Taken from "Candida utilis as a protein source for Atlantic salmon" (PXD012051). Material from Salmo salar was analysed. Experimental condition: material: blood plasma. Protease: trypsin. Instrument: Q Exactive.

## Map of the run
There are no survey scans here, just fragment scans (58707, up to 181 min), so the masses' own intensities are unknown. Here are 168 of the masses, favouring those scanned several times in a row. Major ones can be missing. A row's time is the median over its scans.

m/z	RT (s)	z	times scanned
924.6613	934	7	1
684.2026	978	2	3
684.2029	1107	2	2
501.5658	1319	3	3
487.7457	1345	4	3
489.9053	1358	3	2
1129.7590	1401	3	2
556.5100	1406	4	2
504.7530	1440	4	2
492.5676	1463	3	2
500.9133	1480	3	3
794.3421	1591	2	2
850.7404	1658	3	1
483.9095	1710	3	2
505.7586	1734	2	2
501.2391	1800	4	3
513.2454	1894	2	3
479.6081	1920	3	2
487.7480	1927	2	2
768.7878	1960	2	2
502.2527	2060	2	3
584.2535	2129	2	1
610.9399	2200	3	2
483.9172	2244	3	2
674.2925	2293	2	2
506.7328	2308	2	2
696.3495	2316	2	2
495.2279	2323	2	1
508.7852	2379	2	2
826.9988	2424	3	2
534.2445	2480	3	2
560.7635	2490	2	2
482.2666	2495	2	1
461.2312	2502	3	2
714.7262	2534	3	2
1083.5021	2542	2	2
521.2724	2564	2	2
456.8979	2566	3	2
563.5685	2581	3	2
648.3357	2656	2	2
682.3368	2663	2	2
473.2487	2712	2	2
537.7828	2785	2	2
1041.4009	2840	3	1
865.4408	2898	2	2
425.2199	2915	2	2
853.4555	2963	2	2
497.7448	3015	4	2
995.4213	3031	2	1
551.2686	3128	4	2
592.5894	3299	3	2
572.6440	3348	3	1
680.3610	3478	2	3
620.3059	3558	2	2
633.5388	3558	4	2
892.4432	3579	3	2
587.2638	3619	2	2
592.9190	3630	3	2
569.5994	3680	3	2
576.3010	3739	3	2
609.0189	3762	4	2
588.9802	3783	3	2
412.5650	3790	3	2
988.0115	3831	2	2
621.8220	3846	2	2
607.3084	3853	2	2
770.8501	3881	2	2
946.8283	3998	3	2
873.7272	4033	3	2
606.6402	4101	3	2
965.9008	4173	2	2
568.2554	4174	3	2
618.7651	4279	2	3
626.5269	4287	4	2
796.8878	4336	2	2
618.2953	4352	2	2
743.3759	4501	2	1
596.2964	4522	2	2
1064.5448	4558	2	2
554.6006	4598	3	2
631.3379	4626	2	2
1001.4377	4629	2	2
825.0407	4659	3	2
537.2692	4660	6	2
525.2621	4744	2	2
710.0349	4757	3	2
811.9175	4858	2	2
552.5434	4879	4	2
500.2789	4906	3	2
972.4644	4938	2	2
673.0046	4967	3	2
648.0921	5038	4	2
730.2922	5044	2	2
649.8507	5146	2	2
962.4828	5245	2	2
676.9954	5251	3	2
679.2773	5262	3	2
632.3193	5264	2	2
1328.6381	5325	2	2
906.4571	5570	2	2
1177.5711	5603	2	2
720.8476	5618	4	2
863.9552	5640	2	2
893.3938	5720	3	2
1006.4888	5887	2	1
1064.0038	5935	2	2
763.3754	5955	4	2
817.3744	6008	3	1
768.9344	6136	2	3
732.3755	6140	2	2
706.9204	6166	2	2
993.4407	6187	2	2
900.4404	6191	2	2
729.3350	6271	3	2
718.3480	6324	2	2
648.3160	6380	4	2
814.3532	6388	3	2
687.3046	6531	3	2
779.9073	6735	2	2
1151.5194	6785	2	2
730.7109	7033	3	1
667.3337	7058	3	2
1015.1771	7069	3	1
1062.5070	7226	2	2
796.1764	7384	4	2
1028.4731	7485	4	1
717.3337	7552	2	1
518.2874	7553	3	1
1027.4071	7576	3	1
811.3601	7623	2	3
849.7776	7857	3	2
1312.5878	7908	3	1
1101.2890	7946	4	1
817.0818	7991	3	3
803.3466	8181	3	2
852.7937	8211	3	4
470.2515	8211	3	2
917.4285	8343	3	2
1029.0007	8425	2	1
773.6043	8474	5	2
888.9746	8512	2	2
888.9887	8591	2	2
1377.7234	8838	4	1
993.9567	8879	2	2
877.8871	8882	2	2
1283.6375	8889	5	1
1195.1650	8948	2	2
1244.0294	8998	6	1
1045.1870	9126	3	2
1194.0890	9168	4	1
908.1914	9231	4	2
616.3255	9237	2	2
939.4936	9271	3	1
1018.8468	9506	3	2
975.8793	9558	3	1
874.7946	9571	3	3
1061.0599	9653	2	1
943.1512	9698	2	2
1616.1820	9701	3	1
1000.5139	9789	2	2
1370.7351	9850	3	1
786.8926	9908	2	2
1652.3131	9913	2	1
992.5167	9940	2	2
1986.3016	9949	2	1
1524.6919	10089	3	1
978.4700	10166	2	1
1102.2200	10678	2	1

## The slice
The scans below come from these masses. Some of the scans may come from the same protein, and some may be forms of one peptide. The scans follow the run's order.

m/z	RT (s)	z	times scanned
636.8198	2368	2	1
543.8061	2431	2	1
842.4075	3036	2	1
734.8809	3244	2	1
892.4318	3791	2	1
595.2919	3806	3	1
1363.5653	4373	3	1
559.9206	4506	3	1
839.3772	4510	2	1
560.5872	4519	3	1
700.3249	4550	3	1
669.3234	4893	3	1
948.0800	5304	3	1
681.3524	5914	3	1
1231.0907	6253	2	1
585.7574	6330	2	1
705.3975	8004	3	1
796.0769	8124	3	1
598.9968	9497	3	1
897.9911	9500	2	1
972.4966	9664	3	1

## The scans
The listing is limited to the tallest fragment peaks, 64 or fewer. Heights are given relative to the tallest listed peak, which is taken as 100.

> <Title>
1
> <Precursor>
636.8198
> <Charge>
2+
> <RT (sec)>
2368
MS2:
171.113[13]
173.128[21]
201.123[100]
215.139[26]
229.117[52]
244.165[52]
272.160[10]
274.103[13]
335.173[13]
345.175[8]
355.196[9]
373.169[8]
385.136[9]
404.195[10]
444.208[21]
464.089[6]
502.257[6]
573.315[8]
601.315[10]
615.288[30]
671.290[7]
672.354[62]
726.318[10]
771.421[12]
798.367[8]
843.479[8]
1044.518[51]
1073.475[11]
Potential peptides:
1. VESDAVAVEEPK, probability 99%
Annotation: 244.165 y(2), 601.315 y(5), 672.354 y(6), 771.421 y(7), 1044.518 y(10), 229.117 b(2), 355.196 y(3)-H2O, 201.123 a(2), 171.113 int. AV, 274.103 int. SDA, 373.169 int. SDAV

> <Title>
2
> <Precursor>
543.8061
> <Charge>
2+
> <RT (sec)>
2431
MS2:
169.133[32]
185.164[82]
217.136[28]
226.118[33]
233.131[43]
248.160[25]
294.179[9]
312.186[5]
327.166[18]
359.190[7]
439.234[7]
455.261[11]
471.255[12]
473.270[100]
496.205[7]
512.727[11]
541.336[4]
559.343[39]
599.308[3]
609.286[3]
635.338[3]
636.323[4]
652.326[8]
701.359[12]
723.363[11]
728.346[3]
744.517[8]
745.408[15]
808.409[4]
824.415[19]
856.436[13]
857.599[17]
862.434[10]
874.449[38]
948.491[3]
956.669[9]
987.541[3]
Potential peptides:
1. VIEGEPTITK, probability 99%
Annotation: 248.160 y(2), 559.343 y(5), 745.408 y(7), 874.449 y(8), 987.541 y(9), 541.336 y(5)-H2O, 856.436 y(8)-H2O, 185.164 a(2)

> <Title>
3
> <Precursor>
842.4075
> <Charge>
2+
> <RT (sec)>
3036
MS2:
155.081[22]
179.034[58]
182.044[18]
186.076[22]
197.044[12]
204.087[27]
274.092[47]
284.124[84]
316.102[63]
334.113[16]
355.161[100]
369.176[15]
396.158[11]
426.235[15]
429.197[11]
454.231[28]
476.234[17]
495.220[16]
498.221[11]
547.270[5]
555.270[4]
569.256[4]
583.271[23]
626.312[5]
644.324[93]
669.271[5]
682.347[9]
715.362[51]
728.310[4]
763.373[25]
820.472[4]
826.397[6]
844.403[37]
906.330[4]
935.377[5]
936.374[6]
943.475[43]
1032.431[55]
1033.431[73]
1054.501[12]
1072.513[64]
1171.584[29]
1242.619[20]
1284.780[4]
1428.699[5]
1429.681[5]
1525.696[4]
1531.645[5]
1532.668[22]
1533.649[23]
Potential peptides:
1. SAPGEAVEVEAPAAEEK, probability 99%
Annotation: 476.234 y(4), 547.270 y(5), 644.324 y(6), 715.362 y(7), 844.403 y(8), 943.475 y(9), 1072.513 y(10), 1171.584 y(11), 1242.619 y(12), 1428.699 y(14), 763.373 y(15)^2, 626.312 y(6)-H2O, 826.397 y(8)-H2O, 1054.501 y(10)-H2O, 495.220 b(6)-H2O, 284.124 int. PGE, 355.161 int. APGE, 369.176 int. EAPA, 429.197 int. EAVE, 454.231 int. PGEAV, 498.221 int. PAAEE, 583.271 int. PGEAVE

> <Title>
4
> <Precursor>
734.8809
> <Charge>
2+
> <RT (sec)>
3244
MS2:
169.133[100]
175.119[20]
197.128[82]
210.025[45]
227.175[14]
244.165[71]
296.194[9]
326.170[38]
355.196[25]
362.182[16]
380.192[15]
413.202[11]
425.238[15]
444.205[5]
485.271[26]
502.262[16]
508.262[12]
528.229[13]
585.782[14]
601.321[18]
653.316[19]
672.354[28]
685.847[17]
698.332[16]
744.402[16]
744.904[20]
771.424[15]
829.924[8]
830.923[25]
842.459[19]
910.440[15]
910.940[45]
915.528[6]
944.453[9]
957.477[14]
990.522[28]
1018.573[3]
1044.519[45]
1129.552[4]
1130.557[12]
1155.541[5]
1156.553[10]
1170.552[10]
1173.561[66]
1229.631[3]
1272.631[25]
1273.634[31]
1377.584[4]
Relative to scan 1, this peptide measures about 196.12 Da heavier. The peaks in common include scan 1's y(2), y(5), y(6), y(7) and y(10). Shifted by that mass: that scan's b(2) to 425.238 (b(4) here).
Potential peptides:
1. VPVESDAVAVEEPK, probability 99%
Annotation: 244.165 y(2), 601.321 y(5), 672.354 y(6), 771.424 y(7), 842.459 y(8), 957.477 y(9), 1044.519 y(10), 1173.561 y(11), 1272.631 y(12), 197.128 b(2), 296.194 b(3), 425.238 b(4), 698.332 b(7), 355.196 y(3)-H2O, 1155.541 y(11)-H2O, 169.133 a(2), 326.170 int. PVE, 413.202 int. PVES, 528.229 int. PVESD, 1273.634 y(12) M+1

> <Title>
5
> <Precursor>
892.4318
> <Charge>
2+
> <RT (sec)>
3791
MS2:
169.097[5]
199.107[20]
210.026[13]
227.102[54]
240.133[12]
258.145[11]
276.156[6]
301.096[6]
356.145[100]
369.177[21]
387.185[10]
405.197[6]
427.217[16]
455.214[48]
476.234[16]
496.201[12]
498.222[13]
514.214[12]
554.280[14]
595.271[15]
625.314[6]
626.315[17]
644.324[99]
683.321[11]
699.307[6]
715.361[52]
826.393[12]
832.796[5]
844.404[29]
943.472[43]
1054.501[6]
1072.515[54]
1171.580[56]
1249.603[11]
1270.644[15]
Potential peptides:
1. SAPEEVVEVEAPAAEEK, probability 99%
Annotation: 276.156 y(2), 405.197 y(3), 476.234 y(4), 644.324 y(6), 715.361 y(7), 844.404 y(8), 943.472 y(9), 1072.515 y(10), 1171.580 y(11), 1270.644 y(12), 514.214 b(5), 258.145 y(2)-H2O, 387.185 y(3)-H2O, 626.315 y(6)-H2O, 826.393 y(8)-H2O, 1054.501 y(10)-H2O, 496.201 b(5)-H2O, 595.271 b(6)-H2O, 169.097 int. AP, 199.107 int. PE-CO, 227.102 int. PE, 240.133 int. APA, 356.145 int. PEE, 369.177 int. EAPA, 455.214 int. PEEV, 498.222 int. PAAEE, 554.280 int. PEEVV, 683.321 int. PEEVVE

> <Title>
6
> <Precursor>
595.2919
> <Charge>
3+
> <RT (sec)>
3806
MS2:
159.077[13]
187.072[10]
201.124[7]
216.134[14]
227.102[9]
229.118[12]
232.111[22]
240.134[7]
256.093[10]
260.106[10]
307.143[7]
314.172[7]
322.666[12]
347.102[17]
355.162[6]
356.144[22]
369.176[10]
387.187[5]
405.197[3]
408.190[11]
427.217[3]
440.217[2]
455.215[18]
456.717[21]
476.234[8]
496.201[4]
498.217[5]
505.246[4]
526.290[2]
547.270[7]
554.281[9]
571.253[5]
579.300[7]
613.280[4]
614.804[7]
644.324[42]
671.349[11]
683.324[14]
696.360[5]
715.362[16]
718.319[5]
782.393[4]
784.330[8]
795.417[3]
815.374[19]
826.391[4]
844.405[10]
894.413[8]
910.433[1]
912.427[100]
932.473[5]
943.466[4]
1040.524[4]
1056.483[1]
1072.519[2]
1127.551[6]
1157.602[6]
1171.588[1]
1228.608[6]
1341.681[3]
The same neutral mass as scan 5, at another charge and at about the same time. The peaks in common include that scan's y(3), y(4), y(6), y(7), y(8), y(9), y(10) and y(11).
Potential peptides:
1. SAPEEVVEVEAPAAEEK, probability 99%
Annotation: 405.197 y(3), 476.234 y(4), 547.270 y(5), 644.324 y(6), 322.666 y(6)^2, 715.362 y(7), 844.405 y(8), 943.466 y(9), 1072.519 y(10), 1171.588 y(11), 159.077 b(2), 613.280 b(6), 387.187 y(3)-H2O, 826.391 y(8)-H2O, 496.201 b(5)-H2O, 240.134 int. APA, 356.144 int. PEE, 369.176 int. EAPA, 455.215 int. PEEV, 498.217 int. PAAEE, 554.281 int. PEEVV, 683.324 int. PEEVVE

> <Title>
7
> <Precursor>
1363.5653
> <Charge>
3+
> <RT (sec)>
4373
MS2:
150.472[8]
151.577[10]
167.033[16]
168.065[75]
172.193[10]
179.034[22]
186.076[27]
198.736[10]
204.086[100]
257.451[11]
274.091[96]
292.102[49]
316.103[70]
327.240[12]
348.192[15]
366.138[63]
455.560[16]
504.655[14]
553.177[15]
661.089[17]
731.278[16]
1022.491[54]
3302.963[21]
Potential peptides: none found

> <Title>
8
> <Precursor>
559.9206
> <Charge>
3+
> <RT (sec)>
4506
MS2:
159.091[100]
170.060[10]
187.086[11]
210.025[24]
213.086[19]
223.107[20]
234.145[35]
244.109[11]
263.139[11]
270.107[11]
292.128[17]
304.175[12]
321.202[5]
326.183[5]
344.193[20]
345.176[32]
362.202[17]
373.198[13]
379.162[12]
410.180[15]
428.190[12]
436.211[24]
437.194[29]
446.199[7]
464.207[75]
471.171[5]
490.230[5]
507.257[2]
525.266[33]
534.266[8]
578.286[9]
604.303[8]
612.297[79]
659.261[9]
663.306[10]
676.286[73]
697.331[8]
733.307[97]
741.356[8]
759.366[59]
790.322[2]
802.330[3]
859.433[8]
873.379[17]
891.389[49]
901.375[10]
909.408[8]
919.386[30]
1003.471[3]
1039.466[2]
Potential peptides:
1. RFC[Carbamidomethyl]PDGWFSYQSK, probability 99%
Annotation: 234.145 y(2), 362.202 y(3), 525.266 y(4), 263.139 y(4)^2, 612.297 y(5), 759.366 y(6), 304.175 b(2), 464.207 b(3), 676.286 b(5), 733.307 b(6), 919.386 b(7), 344.193 y(3)-H2O, 345.176 y(3)-NH3, 507.257 y(4)-H2O, 741.356 y(6)-H2O, 446.199 b(3)-H2O, 659.261 b(5)-NH3, 901.375 b(7)-H2O, 436.211 a(3), 891.389 a(7), 213.086 int. PD, 244.109 int. GW, 270.107 int. PDG, 292.128 int. YQ, 379.162 int. SYQ, 159.091 imm W

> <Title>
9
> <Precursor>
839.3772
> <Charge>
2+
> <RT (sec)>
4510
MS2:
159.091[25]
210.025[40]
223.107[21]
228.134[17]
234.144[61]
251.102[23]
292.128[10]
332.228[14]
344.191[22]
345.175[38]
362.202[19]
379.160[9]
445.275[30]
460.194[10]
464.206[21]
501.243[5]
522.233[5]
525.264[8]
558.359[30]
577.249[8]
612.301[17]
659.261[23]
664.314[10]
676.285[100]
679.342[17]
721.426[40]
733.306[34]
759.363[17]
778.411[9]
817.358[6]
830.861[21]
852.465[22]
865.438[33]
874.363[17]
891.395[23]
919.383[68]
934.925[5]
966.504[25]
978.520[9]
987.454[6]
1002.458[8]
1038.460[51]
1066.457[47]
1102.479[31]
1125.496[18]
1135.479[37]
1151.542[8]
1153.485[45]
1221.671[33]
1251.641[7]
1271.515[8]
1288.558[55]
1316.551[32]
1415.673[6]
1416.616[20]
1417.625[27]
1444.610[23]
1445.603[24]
Same neutral mass as scan 8, in a different charge state and at about the same time. Shared peaks include that scan's b(5), b(6), b(7), y(2), y(3), y(4), y(5) and y(6).
Potential peptides:
1. RFC[Carbamidomethyl]PDGWFSYQSK, probability 99%
Annotation: 234.144 y(2), 362.202 y(3), 525.264 y(4), 612.301 y(5), 759.363 y(6), 1002.458 y(8), 464.206 b(3), 676.285 b(5), 733.306 b(6), 919.383 b(7), 460.194 b(7)^2, 1066.457 b(8), 1153.485 b(9), 577.249 b(9)^2, 1316.551 b(10), 1444.610 b(11), 344.191 y(3)-H2O, 345.175 y(3)-NH3, 659.261 b(5)-NH3, 1135.479 b(9)-H2O, 891.395 a(7), 1038.460 a(8), 1125.496 a(9), 1288.558 a(10), 1416.616 a(11), 830.861 precursor-NH3^2, 223.107 int. SY-CO, 251.102 int. SY, 292.128 int. YQ, 379.160 int. SYQ, 159.091 imm W, 1417.625 a(11) M+1, 1445.603 b(11) M+1

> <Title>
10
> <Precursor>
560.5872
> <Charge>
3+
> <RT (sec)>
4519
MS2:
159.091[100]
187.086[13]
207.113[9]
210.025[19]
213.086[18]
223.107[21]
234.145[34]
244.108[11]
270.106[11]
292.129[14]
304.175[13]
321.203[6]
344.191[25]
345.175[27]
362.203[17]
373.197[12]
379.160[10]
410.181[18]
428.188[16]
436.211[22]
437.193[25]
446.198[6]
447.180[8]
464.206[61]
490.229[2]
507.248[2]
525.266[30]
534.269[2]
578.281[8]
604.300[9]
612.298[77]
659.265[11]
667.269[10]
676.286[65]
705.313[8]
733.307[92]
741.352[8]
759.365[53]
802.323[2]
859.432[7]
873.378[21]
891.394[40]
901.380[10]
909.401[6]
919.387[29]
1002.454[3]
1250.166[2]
Potential peptides:
1. RFC[Carbamidomethyl]PDGWFSYQSK with an M+2 precursor, probability 99%
Annotation: 234.145 y(2), 362.203 y(3), 525.266 y(4), 612.298 y(5), 759.365 y(6), 304.175 b(2), 464.206 b(3), 676.286 b(5), 733.307 b(6), 919.387 b(7), 344.191 y(3)-H2O, 345.175 y(3)-NH3, 741.352 y(6)-H2O, 446.198 b(3)-H2O, 447.180 b(3)-NH3, 659.265 b(5)-NH3, 901.380 b(7)-H2O, 436.211 a(3), 705.313 a(6), 891.394 a(7), 213.086 int. PD, 244.108 int. GW, 270.106 int. PDG, 292.129 int. YQ, 379.160 int. SYQ, 159.091 imm W

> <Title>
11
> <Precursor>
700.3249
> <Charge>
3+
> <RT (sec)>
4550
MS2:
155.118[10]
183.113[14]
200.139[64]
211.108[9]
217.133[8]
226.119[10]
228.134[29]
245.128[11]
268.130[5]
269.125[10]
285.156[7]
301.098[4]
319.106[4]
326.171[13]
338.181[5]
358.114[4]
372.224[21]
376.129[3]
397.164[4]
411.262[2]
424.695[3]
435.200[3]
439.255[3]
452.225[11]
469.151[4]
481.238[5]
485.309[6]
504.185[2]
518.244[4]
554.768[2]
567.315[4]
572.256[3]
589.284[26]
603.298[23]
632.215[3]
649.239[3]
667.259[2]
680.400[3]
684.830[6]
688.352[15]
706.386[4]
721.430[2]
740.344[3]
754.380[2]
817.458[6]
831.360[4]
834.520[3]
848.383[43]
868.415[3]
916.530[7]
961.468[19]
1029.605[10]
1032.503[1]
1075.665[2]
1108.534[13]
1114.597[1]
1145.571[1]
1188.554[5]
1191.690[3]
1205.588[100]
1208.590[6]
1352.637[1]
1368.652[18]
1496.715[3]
Potential peptides:
1. NLGC[Carbamidomethyl]GTQYPFIC[Carbamidomethyl]VHNYR, probability 99%
Annotation: 338.181 y(2), 452.225 y(3), 589.284 y(4), 688.352 y(5), 848.383 y(6), 424.695 y(6)^2, 961.468 y(7), 481.238 y(7)^2, 1108.534 y(8), 554.768 y(8)^2, 1205.588 y(9), 603.298 y(9)^2, 1368.652 y(10), 684.830 y(10)^2, 1496.715 y(11), 228.134 b(2), 285.156 b(3), 435.200 y(3)-NH3, 572.256 y(4)-NH3, 831.360 y(6)-NH3, 1188.554 y(9)-NH3, 740.344 y(11)-NH3^2, 211.108 b(2)-NH3, 268.130 b(3)-NH3, 200.139 a(2), 217.133 int. PF-CO, 245.128 int. PF, 301.098 int. C[Carbamidomethyl]GT-H2O, 319.106 int. C[Carbamidomethyl]GT, 376.129 int. GC[Carbamidomethyl]GT, 397.164 int. C[Carbamidomethyl]VH, 518.244 int. PFIC[Carbamidomethyl]

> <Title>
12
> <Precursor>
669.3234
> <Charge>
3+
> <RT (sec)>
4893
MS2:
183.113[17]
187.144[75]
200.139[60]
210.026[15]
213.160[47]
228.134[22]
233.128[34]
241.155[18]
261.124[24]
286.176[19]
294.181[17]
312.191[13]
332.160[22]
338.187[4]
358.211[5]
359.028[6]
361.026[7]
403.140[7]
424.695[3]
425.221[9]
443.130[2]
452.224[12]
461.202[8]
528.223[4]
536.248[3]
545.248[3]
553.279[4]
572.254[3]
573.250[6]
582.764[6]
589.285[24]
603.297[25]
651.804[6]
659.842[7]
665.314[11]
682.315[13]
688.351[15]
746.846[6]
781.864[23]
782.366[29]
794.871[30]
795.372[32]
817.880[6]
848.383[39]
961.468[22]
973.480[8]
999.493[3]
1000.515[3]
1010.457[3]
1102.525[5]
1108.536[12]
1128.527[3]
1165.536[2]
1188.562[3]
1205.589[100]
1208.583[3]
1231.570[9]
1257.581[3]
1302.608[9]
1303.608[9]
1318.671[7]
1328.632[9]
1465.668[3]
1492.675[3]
Potential peptides:
1. NLGC[Carbamidomethyl]GGQLPFIC[Carbamidomethyl]VHNYR with an M+1 precursor, probability 99%
Annotation: 452.224 y(3), 589.285 y(4), 688.351 y(5), 848.383 y(6), 424.695 y(6)^2, 961.468 y(7), 1108.536 y(8), 1205.589 y(9), 603.297 y(9)^2, 1318.671 y(10), 659.842 y(10)^2, 228.134 b(2), 572.254 y(4)-NH3, 1188.562 y(9)-NH3, 782.366 b(8)-H2O, 200.139 a(2), 358.211 int. LPF, 403.140 int. C[Carbamidomethyl]GGQ

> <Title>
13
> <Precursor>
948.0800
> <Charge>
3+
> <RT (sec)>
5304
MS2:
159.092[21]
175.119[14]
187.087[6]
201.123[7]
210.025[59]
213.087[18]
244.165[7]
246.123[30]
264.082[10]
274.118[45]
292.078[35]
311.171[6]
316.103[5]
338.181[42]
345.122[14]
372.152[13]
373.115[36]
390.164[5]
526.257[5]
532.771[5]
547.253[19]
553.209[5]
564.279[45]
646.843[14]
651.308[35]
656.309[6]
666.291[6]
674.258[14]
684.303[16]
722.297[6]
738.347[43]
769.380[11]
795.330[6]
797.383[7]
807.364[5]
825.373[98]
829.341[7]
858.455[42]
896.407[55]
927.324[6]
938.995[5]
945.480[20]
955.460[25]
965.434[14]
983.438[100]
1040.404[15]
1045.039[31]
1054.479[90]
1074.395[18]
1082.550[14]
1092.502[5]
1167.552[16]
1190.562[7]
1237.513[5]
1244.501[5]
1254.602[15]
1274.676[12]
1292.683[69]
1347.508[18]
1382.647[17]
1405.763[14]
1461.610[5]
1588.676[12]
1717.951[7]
Potential peptides:
1. SWFGAEEHC[Carbamidomethyl]NELGASLASASSSPEYR, probability 99%
Annotation: 175.119 y(1), 338.181 y(2), 564.279 y(4), 651.308 y(5), 738.347 y(6), 825.373 y(7), 896.407 y(8), 983.438 y(9), 1054.479 y(10), 1167.552 y(11), 1254.602 y(12), 1382.647 y(14), 274.118 b(2), 1347.508 b(11), 674.258 b(11)^2, 1588.676 b(14), 547.253 y(4)-NH3, 807.364 y(7)-H2O, 965.434 y(9)-H2O, 722.297 b(12)-NH3^2, 829.341 b(15)-H2O^2, 1244.501 b(24)-NH3^2, 246.123 a(2), 201.123 int. SL, 372.152 int. PEY-H2O, 390.164 int. PEY, 159.092 imm W

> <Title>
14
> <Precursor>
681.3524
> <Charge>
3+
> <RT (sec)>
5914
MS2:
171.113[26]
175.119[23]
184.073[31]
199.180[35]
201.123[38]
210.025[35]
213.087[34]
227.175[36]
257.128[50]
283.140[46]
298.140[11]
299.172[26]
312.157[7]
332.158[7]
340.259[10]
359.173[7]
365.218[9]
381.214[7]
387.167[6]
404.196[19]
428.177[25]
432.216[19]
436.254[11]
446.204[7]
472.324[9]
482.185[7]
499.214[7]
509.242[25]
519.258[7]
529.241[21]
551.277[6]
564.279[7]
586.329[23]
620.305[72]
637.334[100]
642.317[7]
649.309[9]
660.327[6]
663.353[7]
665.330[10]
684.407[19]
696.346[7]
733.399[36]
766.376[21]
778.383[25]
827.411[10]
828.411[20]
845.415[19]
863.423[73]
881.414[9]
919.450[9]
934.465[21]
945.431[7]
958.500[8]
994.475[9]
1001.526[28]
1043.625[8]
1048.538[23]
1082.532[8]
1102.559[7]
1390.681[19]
Potential peptides:
1. LGQPGQYTLFAPTNDAFAK with an M+3 precursor, probability 99%
Annotation: 365.218 y(3), 436.254 y(4), 551.277 y(5), 665.330 y(6), 766.376 y(7), 863.423 y(8), 432.216 y(8)^2, 934.465 y(9), 171.113 b(2), 299.172 b(3), 845.415 b(8), 958.500 b(9), 201.123 y(2)-NH3, 564.279 b(6)-NH3, 827.411 b(8)-H2O, 283.140 int. GQP, 428.177 int. PTND, 446.204 int. PGQY, 499.214 int. PTNDA, 828.411 b(8)-H2O M+1

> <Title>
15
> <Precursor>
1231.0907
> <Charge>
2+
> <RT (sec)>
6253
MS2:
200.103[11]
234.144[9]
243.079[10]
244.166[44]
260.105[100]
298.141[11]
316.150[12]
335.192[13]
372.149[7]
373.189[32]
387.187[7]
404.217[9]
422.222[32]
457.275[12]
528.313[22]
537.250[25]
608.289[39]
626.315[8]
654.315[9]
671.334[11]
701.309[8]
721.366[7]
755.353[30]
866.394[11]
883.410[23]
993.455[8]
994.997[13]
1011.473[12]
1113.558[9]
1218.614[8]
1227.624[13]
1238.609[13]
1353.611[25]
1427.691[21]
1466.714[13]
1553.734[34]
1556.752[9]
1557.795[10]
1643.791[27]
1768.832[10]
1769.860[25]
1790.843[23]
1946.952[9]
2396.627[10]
Potential peptides:
1. LSDAQGVFSEAENEEVEVAAAAPK, probability 99%
Annotation: 244.166 y(2), 457.275 y(5), 528.313 y(6), 1227.624 y(12), 1427.691 y(14), 1556.752 y(15), 1643.791 y(16), 1790.843 y(17), 1946.952 y(19), 316.150 b(3), 387.187 b(4), 671.334 b(7), 298.141 b(3)-H2O, 654.315 b(7)-NH3, 372.149 int. DAQG

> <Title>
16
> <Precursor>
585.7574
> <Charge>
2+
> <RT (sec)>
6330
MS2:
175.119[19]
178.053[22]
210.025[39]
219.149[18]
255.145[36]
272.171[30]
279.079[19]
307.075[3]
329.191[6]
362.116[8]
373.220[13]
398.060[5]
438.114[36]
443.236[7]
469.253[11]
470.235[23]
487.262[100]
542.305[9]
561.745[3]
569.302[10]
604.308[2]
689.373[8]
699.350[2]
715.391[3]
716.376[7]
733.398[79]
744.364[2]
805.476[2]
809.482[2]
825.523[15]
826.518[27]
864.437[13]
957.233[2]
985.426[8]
Potential peptides: no confident match

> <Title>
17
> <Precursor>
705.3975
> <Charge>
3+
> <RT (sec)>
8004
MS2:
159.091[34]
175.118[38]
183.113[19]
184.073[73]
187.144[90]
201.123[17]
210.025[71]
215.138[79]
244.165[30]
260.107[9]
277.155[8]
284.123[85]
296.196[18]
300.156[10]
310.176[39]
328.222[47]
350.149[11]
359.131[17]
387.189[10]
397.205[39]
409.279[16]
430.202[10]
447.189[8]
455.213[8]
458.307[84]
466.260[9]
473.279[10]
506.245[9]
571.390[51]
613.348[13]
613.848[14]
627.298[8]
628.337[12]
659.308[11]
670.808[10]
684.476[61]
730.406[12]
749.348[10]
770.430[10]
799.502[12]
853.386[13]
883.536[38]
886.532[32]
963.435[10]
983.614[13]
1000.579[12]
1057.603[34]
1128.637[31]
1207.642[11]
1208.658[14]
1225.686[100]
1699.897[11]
Potential peptides:
1. TLLYPGELPAGNSDLLGLLR with an M+2 precursor, probability 99%
Annotation: 175.118 y(1), 458.307 y(4), 571.390 y(5), 684.476 y(6), 799.502 y(7), 886.532 y(8), 1000.579 y(9), 1057.603 y(10), 1128.637 y(11), 1225.686 y(12), 613.348 y(12)^2, 215.138 b(2), 328.222 b(3), 1208.658 y(12)-NH3, 473.279 b(4)-H2O, 187.144 a(2), 277.155 int. LY, 284.123 int. PGE, 300.156 int. GEL, 397.205 int. PGEL, 447.189 int. YPGE, 613.848 y(12)^2 M+1

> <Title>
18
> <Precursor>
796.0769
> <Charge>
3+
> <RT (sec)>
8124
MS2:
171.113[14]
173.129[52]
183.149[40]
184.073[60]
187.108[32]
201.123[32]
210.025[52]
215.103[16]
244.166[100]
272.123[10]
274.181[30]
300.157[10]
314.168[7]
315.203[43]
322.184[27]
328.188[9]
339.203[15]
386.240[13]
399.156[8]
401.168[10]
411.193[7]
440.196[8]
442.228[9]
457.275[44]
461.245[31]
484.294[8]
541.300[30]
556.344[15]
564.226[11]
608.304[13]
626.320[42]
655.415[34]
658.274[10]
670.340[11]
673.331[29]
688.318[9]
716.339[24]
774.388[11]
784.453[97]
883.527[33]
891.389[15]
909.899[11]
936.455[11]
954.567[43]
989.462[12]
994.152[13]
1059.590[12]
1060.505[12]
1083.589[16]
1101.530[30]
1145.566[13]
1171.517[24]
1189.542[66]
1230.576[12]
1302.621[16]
Potential peptides:
1. LSDGPGVFSEAEIEAVEVVAAAPK with an M+1 precursor, probability 99%
Annotation: 244.166 y(2), 315.203 y(3), 386.240 y(4), 457.275 y(5), 556.344 y(6), 655.415 y(7), 784.453 y(8), 883.527 y(9), 954.567 y(10), 1083.589 y(11), 201.123 b(2), 626.320 b(7), 989.462 b(10), 1060.505 b(11), 1189.542 b(12), 1302.621 b(13), 608.304 b(7)-H2O, 1171.517 b(12)-H2O, 173.129 a(2), 171.113 int. AV, 300.157 int. EAV, 328.188 int. VEV

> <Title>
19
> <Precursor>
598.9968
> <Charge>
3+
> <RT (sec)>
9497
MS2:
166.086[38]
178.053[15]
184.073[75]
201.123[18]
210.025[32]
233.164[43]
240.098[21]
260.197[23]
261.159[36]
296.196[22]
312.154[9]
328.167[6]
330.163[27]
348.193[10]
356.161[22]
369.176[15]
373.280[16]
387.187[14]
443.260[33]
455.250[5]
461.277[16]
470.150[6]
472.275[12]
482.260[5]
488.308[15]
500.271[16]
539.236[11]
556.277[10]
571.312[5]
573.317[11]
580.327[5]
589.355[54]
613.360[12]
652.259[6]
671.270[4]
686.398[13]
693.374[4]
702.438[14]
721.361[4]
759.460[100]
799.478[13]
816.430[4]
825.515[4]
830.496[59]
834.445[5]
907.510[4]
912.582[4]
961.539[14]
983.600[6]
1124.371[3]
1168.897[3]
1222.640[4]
Potential peptides:
1. IFLSLMEMAGLTDLLK, probability 99%
Annotation: 260.197 y(2), 373.280 y(3), 488.308 y(4), 589.355 y(5), 702.438 y(6), 759.460 y(7), 830.496 y(8), 961.539 y(9), 261.159 b(2), 461.277 b(4), 834.445 b(7), 443.260 b(4)-H2O, 816.430 b(7)-H2O, 233.164 a(2), 201.123 int. LS, 312.154 int. LTD-H2O, 330.163 int. LTD, 348.193 int. FLS, 387.187 int. GLTD

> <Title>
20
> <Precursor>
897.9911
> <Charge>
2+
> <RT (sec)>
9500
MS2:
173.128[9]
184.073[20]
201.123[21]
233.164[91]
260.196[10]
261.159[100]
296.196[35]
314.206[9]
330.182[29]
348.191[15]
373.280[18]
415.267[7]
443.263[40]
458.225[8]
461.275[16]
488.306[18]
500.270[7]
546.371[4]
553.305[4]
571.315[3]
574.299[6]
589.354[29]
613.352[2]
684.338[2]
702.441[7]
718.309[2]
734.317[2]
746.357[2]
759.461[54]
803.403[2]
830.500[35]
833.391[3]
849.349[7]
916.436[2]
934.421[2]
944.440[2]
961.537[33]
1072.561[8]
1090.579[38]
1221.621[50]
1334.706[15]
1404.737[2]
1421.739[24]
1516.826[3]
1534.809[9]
The same neutral mass as scan 19, at another charge and at about the same time. The peaks in common include that scan's y(2), y(3), y(4), y(5), y(6), y(7), y(8) and y(9).
Potential peptides:
1. IFLSLMEMAGLTDLLK, probability 99%
Annotation: 260.196 y(2), 373.280 y(3), 488.306 y(4), 589.354 y(5), 702.441 y(6), 759.461 y(7), 830.500 y(8), 961.537 y(9), 1090.579 y(10), 1221.621 y(11), 1334.706 y(12), 1421.739 y(13), 1534.809 y(14), 261.159 b(2), 461.275 b(4), 1072.561 y(10)-H2O, 443.263 b(4)-H2O, 233.164 a(2), 173.128 int. LS-CO, 201.123 int. LS, 296.196 int. LSL-H2O, 314.206 int. LSL, 330.182 int. FLS-H2O, 348.191 int. FLS

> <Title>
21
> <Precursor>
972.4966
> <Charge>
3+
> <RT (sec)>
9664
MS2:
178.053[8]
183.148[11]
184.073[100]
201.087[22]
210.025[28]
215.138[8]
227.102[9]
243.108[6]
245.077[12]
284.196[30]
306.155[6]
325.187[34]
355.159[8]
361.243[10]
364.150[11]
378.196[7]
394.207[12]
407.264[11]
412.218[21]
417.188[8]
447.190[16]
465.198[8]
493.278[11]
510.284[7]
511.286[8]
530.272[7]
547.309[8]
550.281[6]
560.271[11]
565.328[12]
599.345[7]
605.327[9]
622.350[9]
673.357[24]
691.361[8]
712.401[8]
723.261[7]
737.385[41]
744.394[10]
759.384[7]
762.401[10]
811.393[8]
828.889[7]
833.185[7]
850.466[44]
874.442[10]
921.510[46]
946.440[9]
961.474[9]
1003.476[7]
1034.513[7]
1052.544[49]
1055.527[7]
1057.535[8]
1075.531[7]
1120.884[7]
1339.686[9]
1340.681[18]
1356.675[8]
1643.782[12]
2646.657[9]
Potential peptides:
1. AEYTLLAPLNSVFTDEVMAIDQSFLK, probability 90%
Annotation: 407.264 y(3), 622.350 y(5), 737.385 y(6), 850.466 y(7), 921.510 y(8), 1052.544 y(9), 1643.782 y(14), 201.087 b(2), 364.150 b(3), 465.198 b(4), 691.361 b(6), 762.401 b(7), 605.327 y(5)-NH3, 447.190 b(4)-H2O, 560.271 b(5)-H2O, 673.357 b(6)-H2O, 744.394 b(7)-H2O, 325.187 int. PLN, 412.218 int. PLNS, 511.286 int. PLNSV

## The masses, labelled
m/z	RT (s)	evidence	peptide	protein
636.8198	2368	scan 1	VESDAVAVEEPK	ISP2
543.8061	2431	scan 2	VIEGEPTITK	a variant or close relative of Periostin isoform X1 (A0A1S3T049)
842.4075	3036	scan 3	SAPGEAVEVEAPAAEEK	a variant or close relative of ISP2
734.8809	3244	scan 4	VPVESDAVAVEEPK	ISP2
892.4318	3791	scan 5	SAPEEVVEVEAPAAEEK	ISP2
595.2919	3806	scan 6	SAPEEVVEVEAPAAEEK	ISP2
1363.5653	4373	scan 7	not assigned	-
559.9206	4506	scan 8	RFC[Carbamidomethyl]PDGWFSYQSK	ISP2
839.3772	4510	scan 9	RFC[Carbamidomethyl]PDGWFSYQSK	ISP2
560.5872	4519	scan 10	RFC[Carbamidomethyl]PDGWFSYQSK with an M+2 precursor	ISP2
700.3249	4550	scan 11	NLGC[Carbamidomethyl]GTQYPFIC[Carbamidomethyl]VHNYR	ISP2
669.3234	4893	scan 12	NLGC[Carbamidomethyl]GGQLPFIC[Carbamidomethyl]VHNYR with an M+1 precursor	a variant or close relative of ISP2
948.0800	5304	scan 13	SWFGAEEHC[Carbamidomethyl]NELGASLASASSSPEYR	ISP2
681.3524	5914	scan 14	LGQPGQYTLFAPTNDAFAK with an M+3 precursor	Periostin isoform X1 (A0A1S3T049)
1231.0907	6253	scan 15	LSDAQGVFSEAENEEVEVAAAAPK	ISP2
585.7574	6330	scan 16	not assigned	-
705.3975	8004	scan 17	TLLYPGELPAGNSDLLGLLR with an M+2 precursor	Periostin isoform X1 (A0A1S3T049)
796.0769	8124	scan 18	LSDGPGVFSEAEIEAVEVVAAAPK with an M+1 precursor	a variant or close relative of ISP2
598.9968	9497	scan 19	IFLSLMEMAGLTDLLK	Periostin isoform X1 (A0A1S3T049)
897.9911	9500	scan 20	IFLSLMEMAGLTDLLK	Periostin isoform X1 (A0A1S3T049)
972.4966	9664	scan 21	AEYTLLAPLNSVFTDEVMAIDQSFLK	Periostin isoform X1 (A0A1S3T049)

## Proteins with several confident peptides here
- Scans 1, 3, 4, 5, 6, 8, 9, 10, 11, 12, 13, 15 and 18: 10 peptides of Type-2 ice-structuring protein (ISP2, B5X7T8) or of its close relatives.
- Scans 2, 14, 17, 19, 20 and 21: 5 peptides of Periostin isoform X1 (LOC106612876, A0A1S3T049) or of its close relatives.